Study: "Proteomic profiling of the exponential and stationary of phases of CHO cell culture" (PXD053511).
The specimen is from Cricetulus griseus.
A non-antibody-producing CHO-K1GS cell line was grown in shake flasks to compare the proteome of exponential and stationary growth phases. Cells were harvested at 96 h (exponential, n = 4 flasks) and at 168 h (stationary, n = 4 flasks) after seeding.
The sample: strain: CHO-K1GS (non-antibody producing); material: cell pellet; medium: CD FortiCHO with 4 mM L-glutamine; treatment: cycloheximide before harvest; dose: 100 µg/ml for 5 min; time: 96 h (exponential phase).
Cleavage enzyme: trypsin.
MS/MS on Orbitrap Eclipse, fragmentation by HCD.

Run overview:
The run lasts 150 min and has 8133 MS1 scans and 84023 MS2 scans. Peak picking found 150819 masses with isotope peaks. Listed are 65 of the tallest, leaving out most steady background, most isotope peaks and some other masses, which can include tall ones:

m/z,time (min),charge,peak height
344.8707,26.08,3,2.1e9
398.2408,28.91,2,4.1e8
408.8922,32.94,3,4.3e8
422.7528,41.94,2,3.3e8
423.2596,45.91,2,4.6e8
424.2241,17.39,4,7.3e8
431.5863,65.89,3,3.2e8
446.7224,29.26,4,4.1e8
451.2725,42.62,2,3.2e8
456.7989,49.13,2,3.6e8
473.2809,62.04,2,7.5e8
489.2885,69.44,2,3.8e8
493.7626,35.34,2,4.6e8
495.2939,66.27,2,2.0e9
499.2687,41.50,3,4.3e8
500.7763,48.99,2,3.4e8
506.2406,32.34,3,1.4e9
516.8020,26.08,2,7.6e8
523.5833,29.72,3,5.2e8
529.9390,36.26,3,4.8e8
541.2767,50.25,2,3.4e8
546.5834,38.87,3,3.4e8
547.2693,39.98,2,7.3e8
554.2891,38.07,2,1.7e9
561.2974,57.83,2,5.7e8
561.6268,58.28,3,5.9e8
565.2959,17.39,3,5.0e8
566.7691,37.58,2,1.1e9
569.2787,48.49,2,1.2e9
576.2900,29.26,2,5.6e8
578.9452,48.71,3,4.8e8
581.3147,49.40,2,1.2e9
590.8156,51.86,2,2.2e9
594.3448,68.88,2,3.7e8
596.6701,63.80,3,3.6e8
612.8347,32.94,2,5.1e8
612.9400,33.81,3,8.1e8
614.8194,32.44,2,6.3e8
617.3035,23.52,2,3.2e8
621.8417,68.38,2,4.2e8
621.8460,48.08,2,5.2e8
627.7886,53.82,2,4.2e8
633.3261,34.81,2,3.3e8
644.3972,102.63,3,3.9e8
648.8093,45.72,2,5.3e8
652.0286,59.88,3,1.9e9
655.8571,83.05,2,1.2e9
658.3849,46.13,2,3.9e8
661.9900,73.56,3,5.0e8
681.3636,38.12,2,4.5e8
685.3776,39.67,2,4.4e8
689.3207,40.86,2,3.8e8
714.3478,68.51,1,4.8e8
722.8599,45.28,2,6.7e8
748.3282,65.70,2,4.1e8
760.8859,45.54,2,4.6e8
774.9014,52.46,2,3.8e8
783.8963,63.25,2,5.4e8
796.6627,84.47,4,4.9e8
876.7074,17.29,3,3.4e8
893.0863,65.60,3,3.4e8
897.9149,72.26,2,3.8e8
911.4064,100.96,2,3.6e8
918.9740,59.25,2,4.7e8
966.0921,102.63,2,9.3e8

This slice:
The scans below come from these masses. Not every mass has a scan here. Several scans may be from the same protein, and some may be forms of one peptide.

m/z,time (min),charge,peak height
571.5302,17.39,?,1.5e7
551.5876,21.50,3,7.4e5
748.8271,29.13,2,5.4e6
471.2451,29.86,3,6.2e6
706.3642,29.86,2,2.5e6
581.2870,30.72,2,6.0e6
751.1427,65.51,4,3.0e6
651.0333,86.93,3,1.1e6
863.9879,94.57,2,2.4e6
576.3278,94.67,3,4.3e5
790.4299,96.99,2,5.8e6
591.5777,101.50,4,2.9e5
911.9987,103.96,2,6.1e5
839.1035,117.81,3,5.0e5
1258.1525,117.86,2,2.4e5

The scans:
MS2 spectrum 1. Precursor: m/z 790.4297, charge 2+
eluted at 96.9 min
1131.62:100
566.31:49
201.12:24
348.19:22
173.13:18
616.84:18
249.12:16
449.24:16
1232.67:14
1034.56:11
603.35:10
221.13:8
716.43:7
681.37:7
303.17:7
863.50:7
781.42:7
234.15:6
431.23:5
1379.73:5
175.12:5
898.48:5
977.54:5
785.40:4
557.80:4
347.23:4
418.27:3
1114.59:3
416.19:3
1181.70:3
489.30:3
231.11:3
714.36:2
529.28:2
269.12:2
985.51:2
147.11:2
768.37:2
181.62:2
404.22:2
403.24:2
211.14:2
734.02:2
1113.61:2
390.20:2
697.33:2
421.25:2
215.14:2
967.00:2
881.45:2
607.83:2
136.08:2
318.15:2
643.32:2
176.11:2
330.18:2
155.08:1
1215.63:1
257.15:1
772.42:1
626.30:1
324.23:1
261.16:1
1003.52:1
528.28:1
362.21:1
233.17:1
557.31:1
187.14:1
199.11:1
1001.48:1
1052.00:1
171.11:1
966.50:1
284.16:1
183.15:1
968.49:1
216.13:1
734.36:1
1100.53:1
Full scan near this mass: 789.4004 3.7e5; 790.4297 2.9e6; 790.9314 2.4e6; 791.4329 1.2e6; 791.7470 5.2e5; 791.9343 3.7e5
Match: SLFTPGNFINAALSK, confident
Source protein: Nuclear pore complex protein Nup160 (Nup160, A0A8C2MZK6)
Ion assignments: 147.11 -> y1, 155.08 -> int. PG, 171.11 -> int. TP-CO, 173.13 -> a2, 199.11 -> int. TP, 201.12 -> b2, 216.13 -> y2-H2O, 221.13 -> int. FT-CO, 231.11 -> int. FT-H2O, 233.17 -> int. LF-CO, 234.15 -> y2, 249.12 -> int. FT, 261.16 -> int. LF, 269.12 -> int. PGN, 330.18 -> b3-H2O, 347.23 -> y3, 348.19 -> b3, 362.21 -> int. LFT, 416.19 -> int. PGNF, 418.27 -> y4, 421.25 -> a4, 431.23 -> b4-H2O, 449.24 -> b4, 489.30 -> y5, 528.28 -> b5-H2O, 529.28 -> int. PGNFI, 557.31 -> y11-H2O 2+, 557.80 -> y11-NH3 2+, 566.31 -> y11 2+, 603.35 -> y6, 607.83 -> y12-H2O 2+, 616.84 -> y12 2+, 643.32 -> int. PGNFIN, 681.37 -> y13-H2O 2+, 716.43 -> y7, 781.42 -> precursor-H2O 2+, 863.50 -> y8, 977.54 -> y9, 1034.56 -> y10, 1113.61 -> y11-H2O, 1114.59 -> y11-NH3, 1131.62 -> y11, 1232.67 -> y12, 1379.73 -> y13

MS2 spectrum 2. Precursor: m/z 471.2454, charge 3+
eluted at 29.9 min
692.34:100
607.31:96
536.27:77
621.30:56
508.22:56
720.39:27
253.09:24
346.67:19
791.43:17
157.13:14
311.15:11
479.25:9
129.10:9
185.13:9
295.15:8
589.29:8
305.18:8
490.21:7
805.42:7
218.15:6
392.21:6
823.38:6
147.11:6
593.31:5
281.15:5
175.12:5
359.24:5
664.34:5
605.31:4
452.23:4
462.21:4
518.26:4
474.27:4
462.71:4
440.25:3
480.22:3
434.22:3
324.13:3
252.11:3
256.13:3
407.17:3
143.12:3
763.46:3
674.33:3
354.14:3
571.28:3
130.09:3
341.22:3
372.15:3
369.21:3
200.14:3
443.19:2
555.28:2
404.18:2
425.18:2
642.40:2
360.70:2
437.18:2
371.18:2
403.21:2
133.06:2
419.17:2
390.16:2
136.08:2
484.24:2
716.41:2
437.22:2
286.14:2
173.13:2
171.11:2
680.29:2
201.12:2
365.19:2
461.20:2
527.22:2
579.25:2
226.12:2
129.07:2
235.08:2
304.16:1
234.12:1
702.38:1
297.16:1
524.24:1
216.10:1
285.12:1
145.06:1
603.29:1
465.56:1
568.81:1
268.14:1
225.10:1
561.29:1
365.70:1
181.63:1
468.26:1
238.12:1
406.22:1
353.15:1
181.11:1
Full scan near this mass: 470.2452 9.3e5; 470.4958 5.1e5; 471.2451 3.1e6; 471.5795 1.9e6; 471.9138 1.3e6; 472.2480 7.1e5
Match: HDPSAIAIAGSSSAK, confident
Source protein: Nuclear pore complex protein Nup160 (Nup160, A0A8C2MZK6)
Ion assignments: 129.07 -> int. AG, 129.10 -> y1-H2O, 130.09 -> y1-NH3, 145.06 -> int. GS, 147.11 -> y1, 157.13 -> int. AI-CO, 185.13 -> int. AI, 200.14 -> y2-H2O, 201.12 -> y2-NH3, 216.10 -> int. AGS, 218.15 -> y2, 225.10 -> a2, 235.08 -> b2-H2O, 238.12 -> int. PSA-H2O, 253.09 -> b2, 256.13 -> int. PSA, 304.16 -> y7 2+, 305.18 -> y3, 311.15 -> b6 2+, 346.67 -> b7 2+, 360.70 -> y8 2+, 369.21 -> int. PSAI, 392.21 -> y4, 403.21 -> b8 2+, 419.17 -> b4-H2O, 437.18 -> b4, 440.25 -> int. PSAIA, 479.25 -> y5, 480.22 -> a5, 490.21 -> b5-H2O, 508.22 -> b5, 518.26 -> y6-H2O, 536.27 -> y6, 589.29 -> y7-H2O, 593.31 -> a6, 603.29 -> b6-H2O, 607.31 -> y7, 621.30 -> b6, 664.34 -> a7, 674.33 -> b7-H2O, 692.34 -> b7, 702.38 -> y8-H2O, 720.39 -> y8, 791.43 -> y9, 805.42 -> b8

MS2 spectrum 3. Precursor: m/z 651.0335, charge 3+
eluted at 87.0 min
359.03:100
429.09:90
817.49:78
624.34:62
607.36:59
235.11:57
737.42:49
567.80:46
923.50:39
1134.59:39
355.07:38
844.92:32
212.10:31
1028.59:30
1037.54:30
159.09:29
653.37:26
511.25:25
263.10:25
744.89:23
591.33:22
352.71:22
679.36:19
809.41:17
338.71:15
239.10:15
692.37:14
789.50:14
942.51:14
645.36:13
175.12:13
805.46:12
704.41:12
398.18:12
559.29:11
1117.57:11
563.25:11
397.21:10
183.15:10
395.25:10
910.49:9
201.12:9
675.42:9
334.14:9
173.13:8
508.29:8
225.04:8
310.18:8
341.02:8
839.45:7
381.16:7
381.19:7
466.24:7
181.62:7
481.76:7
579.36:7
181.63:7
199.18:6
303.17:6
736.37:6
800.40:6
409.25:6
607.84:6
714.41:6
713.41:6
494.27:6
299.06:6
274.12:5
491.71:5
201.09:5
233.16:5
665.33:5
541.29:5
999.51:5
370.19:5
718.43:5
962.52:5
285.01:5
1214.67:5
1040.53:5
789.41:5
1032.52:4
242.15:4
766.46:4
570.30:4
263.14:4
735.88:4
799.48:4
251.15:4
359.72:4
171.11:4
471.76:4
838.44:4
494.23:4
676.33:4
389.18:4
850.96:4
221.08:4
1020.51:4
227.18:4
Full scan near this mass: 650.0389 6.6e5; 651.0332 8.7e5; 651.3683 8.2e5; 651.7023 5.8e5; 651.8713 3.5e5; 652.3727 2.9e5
Match: LLSHGVPLPNWLINSYK, confident
Source protein: Nuclear pore complex protein Nup160 (Nup160, A0A8C2MZK6)
Ion assignments: 159.09 -> W immonium, 173.13 -> int. LS-CO, 199.18 -> a2, 201.12 -> int. LS, 212.10 -> int. PN, 227.18 -> b2, 310.18 -> y2, 352.71 -> b7 2+, 381.19 -> int. SHGV, 397.21 -> y3, 398.18 -> int. PNW, 409.25 -> b8 2+, 494.23 -> y4-NH3, 508.29 -> b5, 511.25 -> y4, 559.29 -> y9-NH3 2+, 567.80 -> y9 2+, 579.36 -> a6, 607.36 -> b6, 607.84 -> b11 2+, 624.34 -> y5, 645.36 -> precursor-NH3 3+, 704.41 -> b7, 737.42 -> y6, 789.50 -> a8, 799.48 -> b8-H2O, 817.49 -> b8, 910.49 -> y16-H2O 2+, 923.50 -> y7, 1020.51 -> y8-NH3, 1028.59 -> b10, 1037.54 -> y8, 1117.57 -> y9-NH3, 1134.59 -> y9, 1214.67 -> b11

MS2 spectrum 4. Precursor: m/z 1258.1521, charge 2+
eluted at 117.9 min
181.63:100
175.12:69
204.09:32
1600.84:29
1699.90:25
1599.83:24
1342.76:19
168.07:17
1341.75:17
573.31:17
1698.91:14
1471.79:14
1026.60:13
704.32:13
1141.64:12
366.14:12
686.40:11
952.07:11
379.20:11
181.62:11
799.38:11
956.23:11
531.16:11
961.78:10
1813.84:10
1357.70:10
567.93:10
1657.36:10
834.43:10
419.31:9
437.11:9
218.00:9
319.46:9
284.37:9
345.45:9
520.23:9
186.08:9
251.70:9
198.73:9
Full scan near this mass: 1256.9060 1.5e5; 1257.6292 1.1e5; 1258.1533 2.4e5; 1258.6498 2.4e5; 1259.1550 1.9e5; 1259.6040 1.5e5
Match: TSGDTLELVEESLDINLLNNAVR, fairly confident
Source protein: Nuclear pore complex protein Nup160 (Nup160, A0A8C2MZK6)
Ion assignments: 175.12 -> y1, 573.31 -> y5, 686.40 -> y6, 704.32 -> b7, 799.38 -> b8-H2O, 1026.60 -> y9, 1141.64 -> y10, 1341.75 -> y12, 1342.76 -> y12 M+1, 1599.83 -> y14, 1600.84 -> y14 M+1, 1698.91 -> y15

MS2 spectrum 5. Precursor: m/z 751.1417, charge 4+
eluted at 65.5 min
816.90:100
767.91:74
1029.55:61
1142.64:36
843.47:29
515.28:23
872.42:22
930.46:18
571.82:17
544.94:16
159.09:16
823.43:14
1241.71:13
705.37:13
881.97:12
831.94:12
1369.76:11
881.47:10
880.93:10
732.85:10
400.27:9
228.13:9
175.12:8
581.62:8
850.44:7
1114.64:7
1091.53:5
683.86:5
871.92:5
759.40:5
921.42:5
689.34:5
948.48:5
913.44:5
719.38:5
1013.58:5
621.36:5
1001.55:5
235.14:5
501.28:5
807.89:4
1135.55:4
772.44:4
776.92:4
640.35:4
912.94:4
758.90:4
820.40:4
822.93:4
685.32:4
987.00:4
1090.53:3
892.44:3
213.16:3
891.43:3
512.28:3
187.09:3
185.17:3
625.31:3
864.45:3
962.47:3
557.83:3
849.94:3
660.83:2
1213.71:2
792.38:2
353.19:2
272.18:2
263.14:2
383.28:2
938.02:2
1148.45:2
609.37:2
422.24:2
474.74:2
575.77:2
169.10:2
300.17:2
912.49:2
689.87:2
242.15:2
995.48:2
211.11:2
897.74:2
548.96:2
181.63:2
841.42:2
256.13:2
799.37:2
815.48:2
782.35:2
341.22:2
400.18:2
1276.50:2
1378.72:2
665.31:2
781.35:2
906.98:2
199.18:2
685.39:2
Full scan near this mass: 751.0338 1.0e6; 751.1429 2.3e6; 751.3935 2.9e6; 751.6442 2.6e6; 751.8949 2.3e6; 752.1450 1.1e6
Match: LIRPEYAWIVQPASGAVSDRPGAS[+79.9663]PKR, fairly confident
Source protein: Nuclear pore complex protein Nup160 (Nup160, A0A8C2MZK6)
Ion assignments: 159.09 -> W immonium, 169.10 -> int. PA, 175.12 -> y1, 185.17 -> int. IV-CO, 199.18 -> a2, 213.16 -> int. IV, 228.13 -> int. VQ, 256.13 -> int. PAS, 272.18 -> int. WI-CO, 300.17 -> int. WI, 341.22 -> int. IVQ, 383.28 -> b3, 400.27 -> y3, 422.24 -> b7 2+, 474.74 -> y8 2+, 515.28 -> b8 2+, 544.94 -> y16 3+, 571.82 -> b9 2+, 575.77 -> y10 2+, 609.37 -> b5, 621.36 -> b10 2+, 625.31 -> y11 2+, 640.35 -> y13-H3PO4 2+, 660.83 -> y12 2+, 683.86 -> y14-H3PO4 2+, 685.39 -> b11 2+, 689.34 -> y13 2+, 719.38 -> y15-H3PO4 2+, 732.85 -> y14 2+, 767.91 -> y16-H3PO4 2+, 772.44 -> b6, 792.38 -> y7, 807.89 -> y16-H2O 2+, 815.48 -> a7, 816.90 -> y16 2+, 831.94 -> y17-H3PO4 2+, 841.42 -> y23 3+, 843.47 -> b7, 871.92 -> y17-H2O 2+, 872.42 -> y17-NH3 2+, 880.93 -> y17 2+, 881.47 -> y18-H3PO4 2+, 881.97 -> y18-H3PO4 2+ M+1, 930.46 -> y18 2+, 938.02 -> y19-H3PO4 2+, 948.48 -> y8, 987.00 -> y19 2+, 1001.55 -> a8, 1029.55 -> b8, 1114.64 -> a9, 1142.64 -> b9, 1213.71 -> a10, 1241.71 -> b10, 1369.76 -> b11

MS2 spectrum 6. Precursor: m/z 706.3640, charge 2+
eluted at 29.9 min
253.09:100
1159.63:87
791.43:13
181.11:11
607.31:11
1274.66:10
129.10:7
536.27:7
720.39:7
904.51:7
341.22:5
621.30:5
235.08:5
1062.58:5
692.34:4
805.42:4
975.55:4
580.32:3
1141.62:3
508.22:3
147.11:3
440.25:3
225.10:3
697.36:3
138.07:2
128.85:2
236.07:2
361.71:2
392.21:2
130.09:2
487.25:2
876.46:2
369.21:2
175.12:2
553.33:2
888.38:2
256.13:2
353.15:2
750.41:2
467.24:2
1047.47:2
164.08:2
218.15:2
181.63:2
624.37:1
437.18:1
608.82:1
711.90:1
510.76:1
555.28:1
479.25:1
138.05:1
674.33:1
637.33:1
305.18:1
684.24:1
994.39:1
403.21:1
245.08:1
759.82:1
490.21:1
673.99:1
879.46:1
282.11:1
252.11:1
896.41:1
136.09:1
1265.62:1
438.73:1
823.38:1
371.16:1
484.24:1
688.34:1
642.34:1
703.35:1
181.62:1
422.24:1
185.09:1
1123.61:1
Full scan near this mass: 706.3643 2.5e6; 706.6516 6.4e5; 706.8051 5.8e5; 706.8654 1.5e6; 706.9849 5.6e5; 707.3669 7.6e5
Same neutral mass as scan 2, in a different charge state and at about the same time. Shared peaks include scan 2's y2, y3, y4, y5, y6, y7, y8 and y9.
Match: HDPSAIAIAGSSSAK, confident
Source protein: Nuclear pore complex protein Nup160 (Nup160, A0A8C2MZK6)
Ion assignments: 129.10 -> y1-H2O, 130.09 -> y1-NH3, 147.11 -> y1, 185.09 -> int. PS, 218.15 -> y2, 225.10 -> a2, 235.08 -> b2-H2O, 253.09 -> b2, 256.13 -> int. PSA, 305.18 -> y3, 369.21 -> int. PSAI, 371.16 -> int. DPSA, 392.21 -> y4, 403.21 -> b8 2+, 437.18 -> b4, 438.73 -> b9 2+, 440.25 -> int. PSAIA, 467.24 -> b10 2+, 479.25 -> y5, 490.21 -> b5-H2O, 508.22 -> b5, 510.76 -> b11 2+, 536.27 -> y6, 553.33 -> int. PSAIAI, 580.32 -> y13 2+, 607.31 -> y7, 621.30 -> b6, 674.33 -> b7-H2O, 692.34 -> b7, 697.36 -> precursor-H2O 2+, 720.39 -> y8, 791.43 -> y9, 805.42 -> b8, 876.46 -> b9, 904.51 -> y10, 975.55 -> y11, 1062.58 -> y12, 1141.62 -> y13-H2O, 1159.63 -> y13, 1265.62 -> b14, 1274.66 -> y14

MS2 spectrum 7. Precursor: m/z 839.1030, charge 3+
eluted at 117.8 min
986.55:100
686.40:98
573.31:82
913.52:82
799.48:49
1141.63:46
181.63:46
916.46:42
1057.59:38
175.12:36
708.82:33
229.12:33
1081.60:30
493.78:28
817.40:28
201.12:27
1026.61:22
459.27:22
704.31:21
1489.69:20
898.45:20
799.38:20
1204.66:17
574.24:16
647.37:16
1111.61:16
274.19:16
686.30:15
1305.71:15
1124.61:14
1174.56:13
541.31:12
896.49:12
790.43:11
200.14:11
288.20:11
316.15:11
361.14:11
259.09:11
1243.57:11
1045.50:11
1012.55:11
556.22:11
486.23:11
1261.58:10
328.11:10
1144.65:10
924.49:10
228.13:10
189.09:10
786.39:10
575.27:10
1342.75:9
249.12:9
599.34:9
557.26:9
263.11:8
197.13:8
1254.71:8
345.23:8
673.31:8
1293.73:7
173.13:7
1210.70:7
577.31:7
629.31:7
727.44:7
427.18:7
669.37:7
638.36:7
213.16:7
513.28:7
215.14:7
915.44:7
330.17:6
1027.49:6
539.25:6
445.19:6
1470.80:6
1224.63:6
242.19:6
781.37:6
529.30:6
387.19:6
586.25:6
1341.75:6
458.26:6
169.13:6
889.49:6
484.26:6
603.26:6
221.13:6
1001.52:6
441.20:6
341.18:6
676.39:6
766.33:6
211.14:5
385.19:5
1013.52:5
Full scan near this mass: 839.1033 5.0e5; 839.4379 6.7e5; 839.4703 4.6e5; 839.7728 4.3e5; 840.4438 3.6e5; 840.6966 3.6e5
The same neutral mass as scan 4, in a different charge state and at about the same time. Shared peaks include scan 4's b7, y1, y5, y6, y9, y10 and y12.
Match: TSGDTLELVEESLDINLLNNAVR, confident
Source protein: Nuclear pore complex protein Nup160 (Nup160, A0A8C2MZK6)
Ion assignments: 173.13 -> int. SL-CO, 175.12 -> y1, 189.09 -> b2, 197.13 -> int. TL-H2O, 200.14 -> int. IN-CO, 201.12 -> int. SL, 213.16 -> int. LV, 215.14 -> int. TL, 228.13 -> int. IN, 259.09 -> int. EE, 274.19 -> y2, 316.15 -> int. SLD, 345.23 -> y3, 361.14 -> b4, 445.19 -> int. VEES, 459.27 -> y4, 557.26 -> b6-H2O, 573.31 -> y5, 575.27 -> b6, 669.37 -> y6-NH3, 686.30 -> b7-H2O, 686.40 -> y6, 704.31 -> b7, 799.38 -> b8-H2O, 799.48 -> y7, 817.40 -> b8, 896.49 -> y8-NH3, 898.45 -> b9-H2O, 913.52 -> y8, 916.46 -> b9, 1026.61 -> y9, 1027.49 -> b10-H2O, 1045.50 -> b10, 1124.61 -> y10-NH3, 1141.63 -> y10, 1174.56 -> b11, 1243.57 -> b12-H2O, 1254.71 -> y11, 1261.58 -> b12, 1341.75 -> y12, 1342.75 -> y12 M+1, 1470.80 -> y13, 1489.69 -> b14
Likely interfering peptide: VETGVLKPGMVVTFAPVNVTTEVK (3+, m/z 839.14): 229.12 -> b2, 330.17 -> b3, 387.19 -> b4, 599.34 -> b6, 676.39 -> y6, 727.44 -> b7, 790.43 -> y7, 889.49 -> y8, 986.55 -> y9, 1012.55 -> b10, 1057.59 -> y10, 1111.61 -> b11, 1204.66 -> y11, 1305.71 -> y12

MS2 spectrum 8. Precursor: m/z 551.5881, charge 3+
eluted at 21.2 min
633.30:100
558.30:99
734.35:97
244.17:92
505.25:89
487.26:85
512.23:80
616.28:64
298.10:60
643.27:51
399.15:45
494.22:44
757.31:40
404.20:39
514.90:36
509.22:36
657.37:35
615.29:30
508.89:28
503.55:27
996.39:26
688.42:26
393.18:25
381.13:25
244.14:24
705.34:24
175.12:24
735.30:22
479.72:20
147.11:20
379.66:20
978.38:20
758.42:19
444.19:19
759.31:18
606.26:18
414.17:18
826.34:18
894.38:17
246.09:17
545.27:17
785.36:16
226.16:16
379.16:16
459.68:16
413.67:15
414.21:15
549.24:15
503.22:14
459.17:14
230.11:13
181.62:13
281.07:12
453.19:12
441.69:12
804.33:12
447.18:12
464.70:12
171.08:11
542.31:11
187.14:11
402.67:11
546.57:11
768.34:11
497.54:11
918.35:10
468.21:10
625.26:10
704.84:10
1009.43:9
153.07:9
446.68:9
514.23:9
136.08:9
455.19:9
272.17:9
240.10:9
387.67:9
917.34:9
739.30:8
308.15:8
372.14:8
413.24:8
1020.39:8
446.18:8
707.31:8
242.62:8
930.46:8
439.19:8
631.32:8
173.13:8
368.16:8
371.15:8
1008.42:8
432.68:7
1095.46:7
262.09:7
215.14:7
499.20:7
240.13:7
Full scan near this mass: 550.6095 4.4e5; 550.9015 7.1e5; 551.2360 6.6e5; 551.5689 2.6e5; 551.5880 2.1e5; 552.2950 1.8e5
Match: RNYDGEC[+57.0215]TVAPTNR, confident
Source protein: Nuclear pore complex protein Nup160 (Nup160, A0A8C2MZK6)
Ion assignments: 136.08 -> Y immonium, 175.12 -> y1, 244.14 -> y4 2+, 368.16 -> b6 2+, 487.26 -> y4, 549.24 -> b4, 558.30 -> y5, 606.26 -> b5, 657.37 -> y6, 707.31 -> a6, 735.30 -> b6, 758.42 -> y7, 978.38 -> b8-H2O, 996.39 -> b8, 1095.46 -> b9
Likely interfering peptide: C[+57.0215]HTIMNC[+57.0215]TQTC[+57.0215]PK (3+, m/z 550.90): 147.11 -> y1, 244.17 -> y2, 298.10 -> b2, 399.15 -> b3, 404.20 -> y3, 505.25 -> y4, 512.23 -> b4, 633.30 -> y5, 643.27 -> b5, 734.35 -> y6, 757.31 -> b6, 894.38 -> y7, 917.34 -> b7, 1008.42 -> y8

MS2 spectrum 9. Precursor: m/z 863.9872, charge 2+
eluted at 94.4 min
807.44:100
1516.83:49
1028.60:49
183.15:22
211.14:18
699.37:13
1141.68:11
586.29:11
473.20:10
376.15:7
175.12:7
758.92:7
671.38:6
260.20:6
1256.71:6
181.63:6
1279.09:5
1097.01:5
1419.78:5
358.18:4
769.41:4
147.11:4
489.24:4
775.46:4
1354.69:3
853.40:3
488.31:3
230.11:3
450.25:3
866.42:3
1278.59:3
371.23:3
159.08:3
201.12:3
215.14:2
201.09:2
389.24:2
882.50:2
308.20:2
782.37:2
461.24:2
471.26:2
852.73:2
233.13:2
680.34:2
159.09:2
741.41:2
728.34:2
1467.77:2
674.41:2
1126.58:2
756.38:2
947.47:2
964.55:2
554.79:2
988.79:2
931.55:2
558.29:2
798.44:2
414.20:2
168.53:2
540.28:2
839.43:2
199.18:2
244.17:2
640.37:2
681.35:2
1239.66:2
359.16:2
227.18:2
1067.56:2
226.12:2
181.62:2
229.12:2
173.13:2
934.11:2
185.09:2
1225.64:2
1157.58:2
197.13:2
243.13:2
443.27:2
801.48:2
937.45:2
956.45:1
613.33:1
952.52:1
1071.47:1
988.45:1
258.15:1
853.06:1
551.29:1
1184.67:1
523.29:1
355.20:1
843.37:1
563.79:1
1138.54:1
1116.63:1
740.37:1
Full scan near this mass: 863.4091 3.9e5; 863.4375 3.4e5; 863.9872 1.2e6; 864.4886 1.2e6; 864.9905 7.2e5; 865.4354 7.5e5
Match: LPPYDLPGVTSVVELK, confident
Source protein: Nuclear pore complex protein Nup160 (Nup160, A0A8C2MZK6)
Ion assignments: 147.11 -> y1, 183.15 -> a2, 211.14 -> b2, 215.14 -> int. EL-CO, 229.12 -> int. DL, 243.13 -> int. EL, 260.20 -> y2, 308.20 -> b3, 355.20 -> int. PGVT, 358.18 -> int. PPY, 371.23 -> y3-H2O, 376.15 -> int. PYD, 389.24 -> y3, 443.27 -> a4, 471.26 -> b4, 473.20 -> int. PPYD, 488.31 -> y4, 489.24 -> int. PYDL, 558.29 -> a5, 586.29 -> b5, 671.38 -> a6, 674.41 -> y6, 699.37 -> b6, 758.92 -> y14 2+, 775.46 -> y7, 798.44 -> y15-H2O 2+, 807.44 -> y15 2+, 931.55 -> y9, 952.52 -> b9, 1028.60 -> y10, 1141.68 -> y11, 1239.66 -> b12, 1256.71 -> y12, 1419.78 -> y13, 1467.77 -> b14, 1516.83 -> y14
Likely interfering peptide: SLGIFTAGGSGDGEVTNSAWETFQR (3+, m/z 863.08): 175.12 -> y1, 201.12 -> b2, 258.15 -> b3, 450.25 -> y3, 551.29 -> y4, 680.34 -> y5, 866.42 -> y6, 937.45 -> y7

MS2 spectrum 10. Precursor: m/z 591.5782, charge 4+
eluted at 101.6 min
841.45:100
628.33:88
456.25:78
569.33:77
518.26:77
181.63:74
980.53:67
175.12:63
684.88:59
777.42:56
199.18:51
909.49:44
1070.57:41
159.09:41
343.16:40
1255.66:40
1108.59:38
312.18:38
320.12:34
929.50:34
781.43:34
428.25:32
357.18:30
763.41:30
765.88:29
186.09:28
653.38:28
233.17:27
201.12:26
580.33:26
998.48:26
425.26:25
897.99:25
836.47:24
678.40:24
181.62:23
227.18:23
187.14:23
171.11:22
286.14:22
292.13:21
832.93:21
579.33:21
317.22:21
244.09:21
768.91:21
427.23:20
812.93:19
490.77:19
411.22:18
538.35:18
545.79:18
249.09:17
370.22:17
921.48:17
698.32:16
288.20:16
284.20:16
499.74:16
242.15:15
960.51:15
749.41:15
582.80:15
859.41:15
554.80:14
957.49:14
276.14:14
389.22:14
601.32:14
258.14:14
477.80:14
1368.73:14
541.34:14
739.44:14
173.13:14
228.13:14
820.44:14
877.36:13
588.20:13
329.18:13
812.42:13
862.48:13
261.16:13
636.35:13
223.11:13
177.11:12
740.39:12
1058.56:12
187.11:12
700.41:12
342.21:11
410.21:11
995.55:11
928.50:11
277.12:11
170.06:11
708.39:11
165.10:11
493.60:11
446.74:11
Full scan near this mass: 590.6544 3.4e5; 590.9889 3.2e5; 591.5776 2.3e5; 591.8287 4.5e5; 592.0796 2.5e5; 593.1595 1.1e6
Match: LGDAVILGAGQLFQAQQDLLHR, confident
Source protein: Nuclear pore complex protein Nup160 (Nup160, A0A8C2MZK6)
Ion assignments: 171.11 -> b2, 175.12 -> y1, 186.09 -> int. GQ, 199.18 -> int. IL-CO, 227.18 -> int. IL, 233.17 -> int. LF-CO, 242.15 -> int. QL, 244.09 -> int. QD, 258.14 -> a3, 261.16 -> int. LF, 276.14 -> int. FQ, 284.20 -> int. AVI, 286.14 -> b3, 312.18 -> y2, 329.18 -> a4, 343.16 -> int. GDAV, 357.18 -> b4, 389.22 -> int. QLF, 425.26 -> y3, 428.25 -> a5, 446.74 -> y7-NH3 2+, 456.25 -> b5, 490.77 -> y8 2+, 538.35 -> y4, 541.34 -> a6, 545.79 -> y9-H2O 2+, 554.80 -> y9 2+, 569.33 -> b6, 628.33 -> y10 2+, 636.35 -> y5-NH3, 653.38 -> y5, 684.88 -> y11 2+, 739.44 -> b8, 740.39 -> y12-NH3 2+, 768.91 -> y13-NH3 2+, 777.42 -> y13 2+, 781.43 -> y6, 812.93 -> y14 2+, 832.93 -> y15-NH3 2+, 841.45 -> y15 2+, 897.99 -> y16 2+, 909.49 -> y7, 980.53 -> y8, 995.55 -> b11, 1108.59 -> y9, 1255.66 -> y10, 1368.73 -> y11

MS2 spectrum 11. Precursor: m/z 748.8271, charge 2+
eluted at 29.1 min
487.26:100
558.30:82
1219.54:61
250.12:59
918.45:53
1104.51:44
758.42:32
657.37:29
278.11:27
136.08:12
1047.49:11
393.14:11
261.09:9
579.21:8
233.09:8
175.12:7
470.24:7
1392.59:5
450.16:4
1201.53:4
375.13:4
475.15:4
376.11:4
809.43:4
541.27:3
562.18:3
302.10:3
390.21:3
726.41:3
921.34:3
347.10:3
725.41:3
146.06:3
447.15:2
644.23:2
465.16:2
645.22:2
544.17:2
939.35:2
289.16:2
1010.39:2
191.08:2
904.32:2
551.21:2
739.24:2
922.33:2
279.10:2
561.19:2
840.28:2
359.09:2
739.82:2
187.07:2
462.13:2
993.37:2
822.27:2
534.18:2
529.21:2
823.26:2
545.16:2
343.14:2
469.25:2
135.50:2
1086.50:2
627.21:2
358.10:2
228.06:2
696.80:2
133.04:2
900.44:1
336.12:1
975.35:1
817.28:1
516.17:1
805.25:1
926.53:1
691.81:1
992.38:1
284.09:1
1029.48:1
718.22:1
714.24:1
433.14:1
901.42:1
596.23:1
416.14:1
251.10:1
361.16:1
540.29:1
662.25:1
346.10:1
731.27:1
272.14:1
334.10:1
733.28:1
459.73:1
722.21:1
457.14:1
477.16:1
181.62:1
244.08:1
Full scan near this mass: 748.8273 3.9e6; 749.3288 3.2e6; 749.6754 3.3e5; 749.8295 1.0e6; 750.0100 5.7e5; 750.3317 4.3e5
Against scan 8, the neutral mass is about 156.10 Da lighter. The peaks in common include scan 8's y1, y4, y5, y6 and y7. Shifted by that mass: scan 8's b4 to 393.14 (b3 here), b5 to 450.16 (b4 here), b6 to 579.21 (b5 here), b8 to 840.28 (b7 here), b9 to 939.35 (b8 here).
Match: NYDGEC[+57.0215]TVAPTNR, confident
Source protein: Nuclear pore complex protein Nup160 (Nup160, A0A8C2MZK6)
Ion assignments: 133.04 -> C(cam) immonium, 136.08 -> Y immonium, 175.12 -> y1, 187.07 -> int. GE, 250.12 -> a2, 251.10 -> int. YD-CO, 261.09 -> b2-NH3, 272.14 -> y2-NH3, 278.11 -> b2, 279.10 -> int. YD, 284.09 -> int. DGE-H2O, 289.16 -> y2, 302.10 -> int. DGE, 336.12 -> int. YDG, 343.14 -> int. C[+57.0215]TV-H2O, 347.10 -> int. GEC[+57.0215], 361.16 -> int. C[+57.0215]TV, 375.13 -> b3-H2O, 376.11 -> b3-NH3, 390.21 -> y3, 393.14 -> b3, 433.14 -> b4-NH3, 450.16 -> b4, 459.73 -> y8 2+, 462.13 -> int. DGEC[+57.0215], 465.16 -> int. YDGE, 469.25 -> y4-H2O, 470.24 -> y4-NH3, 487.26 -> y4, 540.29 -> y5-H2O, 541.27 -> y5-NH3, 551.21 -> a5, 558.30 -> y5, 561.19 -> b5-H2O, 562.18 -> b5-NH3, 579.21 -> b5, 657.37 -> y6, 691.81 -> y12 2+, 722.21 -> b6-NH3, 739.24 -> b6, 739.82 -> precursor-H2O 2+, 758.42 -> y7, 822.27 -> b7-H2O, 823.26 -> b7-NH3, 840.28 -> b7, 900.44 -> y8-H2O, 901.42 -> y8-NH3, 918.45 -> y8, 921.34 -> b8-H2O, 922.33 -> b8-NH3, 939.35 -> b8, 992.38 -> b9-H2O, 993.37 -> b9-NH3, 1010.39 -> b9, 1029.48 -> y9-H2O, 1047.49 -> y9, 1086.50 -> y10-H2O, 1104.51 -> y10, 1201.53 -> y11-H2O, 1219.54 -> y11

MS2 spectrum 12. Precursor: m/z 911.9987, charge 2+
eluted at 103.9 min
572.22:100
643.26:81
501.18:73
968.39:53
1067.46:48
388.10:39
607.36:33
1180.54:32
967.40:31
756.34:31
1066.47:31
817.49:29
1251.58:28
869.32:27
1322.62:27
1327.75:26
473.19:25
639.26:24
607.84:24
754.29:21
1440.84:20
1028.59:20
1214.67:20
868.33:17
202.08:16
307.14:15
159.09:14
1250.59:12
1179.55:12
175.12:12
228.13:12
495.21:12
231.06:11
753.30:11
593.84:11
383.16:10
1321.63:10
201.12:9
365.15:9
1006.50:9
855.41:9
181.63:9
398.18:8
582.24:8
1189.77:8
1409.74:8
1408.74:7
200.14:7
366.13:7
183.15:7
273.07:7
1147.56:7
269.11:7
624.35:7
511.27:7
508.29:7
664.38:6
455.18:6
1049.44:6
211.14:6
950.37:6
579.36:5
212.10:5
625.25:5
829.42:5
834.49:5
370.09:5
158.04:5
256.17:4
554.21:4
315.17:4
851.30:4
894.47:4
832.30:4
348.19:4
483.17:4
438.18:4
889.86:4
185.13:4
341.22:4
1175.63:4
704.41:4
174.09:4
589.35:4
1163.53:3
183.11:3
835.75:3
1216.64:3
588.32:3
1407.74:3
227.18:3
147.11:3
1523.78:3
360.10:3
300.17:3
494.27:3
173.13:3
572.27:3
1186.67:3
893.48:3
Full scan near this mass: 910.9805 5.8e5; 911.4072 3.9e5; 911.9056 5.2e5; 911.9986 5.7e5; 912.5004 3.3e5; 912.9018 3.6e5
Against scan 3, this peptide measures about 128.10 Da lighter. Shared peaks include that scan's b2, b5, b6, b7, b8, b10, b11 and b11 2+. Moved by the same mass: scan 3's y3 to 269.11 (y2 here), y4 to 383.16 (y3 here), y9 to 1006.50 (y8 here).
Match: LLSHGVPLPNWLINSY, confident
Source protein: Nuclear pore complex protein Nup160 (Nup160, A0A8C2MZK6)
Ion assignments: 159.09 -> W immonium, 227.18 -> b2, 269.11 -> y2, 365.15 -> y3-H2O, 366.13 -> y3-NH3, 383.16 -> y3, 508.29 -> b5, 579.36 -> a6, 589.35 -> b6-H2O, 607.36 -> b6, 607.84 -> b11 2+, 664.38 -> b12 2+, 704.41 -> b7, 817.49 -> b8, 1006.50 -> y8, 1028.59 -> b10, 1186.67 -> a11, 1214.67 -> b11, 1216.64 -> y10, 1327.75 -> b12, 1440.84 -> b13

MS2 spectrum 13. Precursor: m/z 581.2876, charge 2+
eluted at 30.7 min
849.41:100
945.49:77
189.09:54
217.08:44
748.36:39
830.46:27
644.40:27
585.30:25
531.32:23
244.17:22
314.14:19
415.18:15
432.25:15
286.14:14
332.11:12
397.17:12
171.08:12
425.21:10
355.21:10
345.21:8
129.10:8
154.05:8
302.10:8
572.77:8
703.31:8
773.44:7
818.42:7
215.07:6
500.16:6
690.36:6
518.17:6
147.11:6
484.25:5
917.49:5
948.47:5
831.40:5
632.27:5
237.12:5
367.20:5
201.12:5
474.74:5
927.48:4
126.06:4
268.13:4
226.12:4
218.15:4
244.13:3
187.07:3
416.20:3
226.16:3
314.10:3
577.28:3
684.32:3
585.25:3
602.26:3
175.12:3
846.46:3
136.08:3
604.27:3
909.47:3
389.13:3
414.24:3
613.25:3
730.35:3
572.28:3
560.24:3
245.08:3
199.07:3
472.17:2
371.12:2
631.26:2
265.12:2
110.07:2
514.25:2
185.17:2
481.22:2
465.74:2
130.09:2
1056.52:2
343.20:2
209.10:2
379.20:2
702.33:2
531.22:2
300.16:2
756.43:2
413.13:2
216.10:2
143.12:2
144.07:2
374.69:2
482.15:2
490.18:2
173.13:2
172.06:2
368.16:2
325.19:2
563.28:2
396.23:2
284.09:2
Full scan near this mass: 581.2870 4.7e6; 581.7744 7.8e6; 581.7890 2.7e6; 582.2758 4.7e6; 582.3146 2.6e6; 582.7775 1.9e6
Match: SEDGEIVSTPK, confident
Source protein: Nuclear pore complex protein Nup160 (Nup160, A0A8C2MZK6)
Ion assignments: 129.10 -> y1-H2O, 130.09 -> y1-NH3, 147.11 -> y1, 187.07 -> int. GE, 189.09 -> a2, 199.07 -> b2-H2O, 217.08 -> b2, 226.16 -> y2-H2O, 244.17 -> y2, 245.08 -> int. ED, 268.13 -> int. STP-H2O, 284.09 -> int. EDG-H2O, 286.14 -> int. STP, 300.16 -> int. GEI, 302.10 -> int. EDG, 314.10 -> b3-H2O, 332.11 -> b3, 345.21 -> y3, 371.12 -> b4-H2O, 389.13 -> b4, 414.24 -> y4-H2O, 415.18 -> int. DGEI, 432.25 -> y4, 490.18 -> a5, 500.16 -> b5-H2O, 518.17 -> b5, 531.32 -> y5, 572.28 -> precursor-H2O 2+, 572.77 -> precursor-NH3 2+, 613.25 -> b6-H2O, 631.26 -> b6, 644.40 -> y6, 773.44 -> y7, 830.46 -> y8, 927.48 -> y9-H2O, 945.49 -> y9, 1056.52 -> y10-H2O

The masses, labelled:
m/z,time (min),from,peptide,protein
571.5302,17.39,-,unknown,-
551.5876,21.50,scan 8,RNYDGEC[+57.0215]TVAPTNR,Nup160
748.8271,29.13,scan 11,NYDGEC[+57.0215]TVAPTNR,Nup160
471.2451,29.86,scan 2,HDPSAIAIAGSSSAK,Nup160
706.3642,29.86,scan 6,HDPSAIAIAGSSSAK,Nup160
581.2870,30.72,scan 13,SEDGEIVSTPK,Nup160
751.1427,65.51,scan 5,LIRPEYAWIVQPASGAVSDRPGAS[+79.9663]PKR,Nup160
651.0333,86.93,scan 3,LLSHGVPLPNWLINSYK,Nup160
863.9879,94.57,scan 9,LPPYDLPGVTSVVELK,Nup160
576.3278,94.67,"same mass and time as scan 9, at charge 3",LPPYDLPGVTSVVELK,Nup160
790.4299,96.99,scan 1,SLFTPGNFINAALSK,Nup160
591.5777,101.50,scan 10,LGDAVILGAGQLFQAQQDLLHR,Nup160
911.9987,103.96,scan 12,LLSHGVPLPNWLINSY,Nup160
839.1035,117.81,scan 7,TSGDTLELVEESLDINLLNNAVR,Nup160
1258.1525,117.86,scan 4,TSGDTLELVEESLDINLLNNAVR,Nup160

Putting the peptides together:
- Scans 1, 2, 3, 4, 5, 6, 7, 8, 9, 10, 11, 12 and 13: 11 peptides of Nuclear pore complex protein Nup160 (Nup160, A0A8C2MZK6). These scans cover residues 73-95, 209-224, 426-440, 710-731, 915-925, 1100-1139, 1165-1179 and 1280-1296 of its 1402 residues.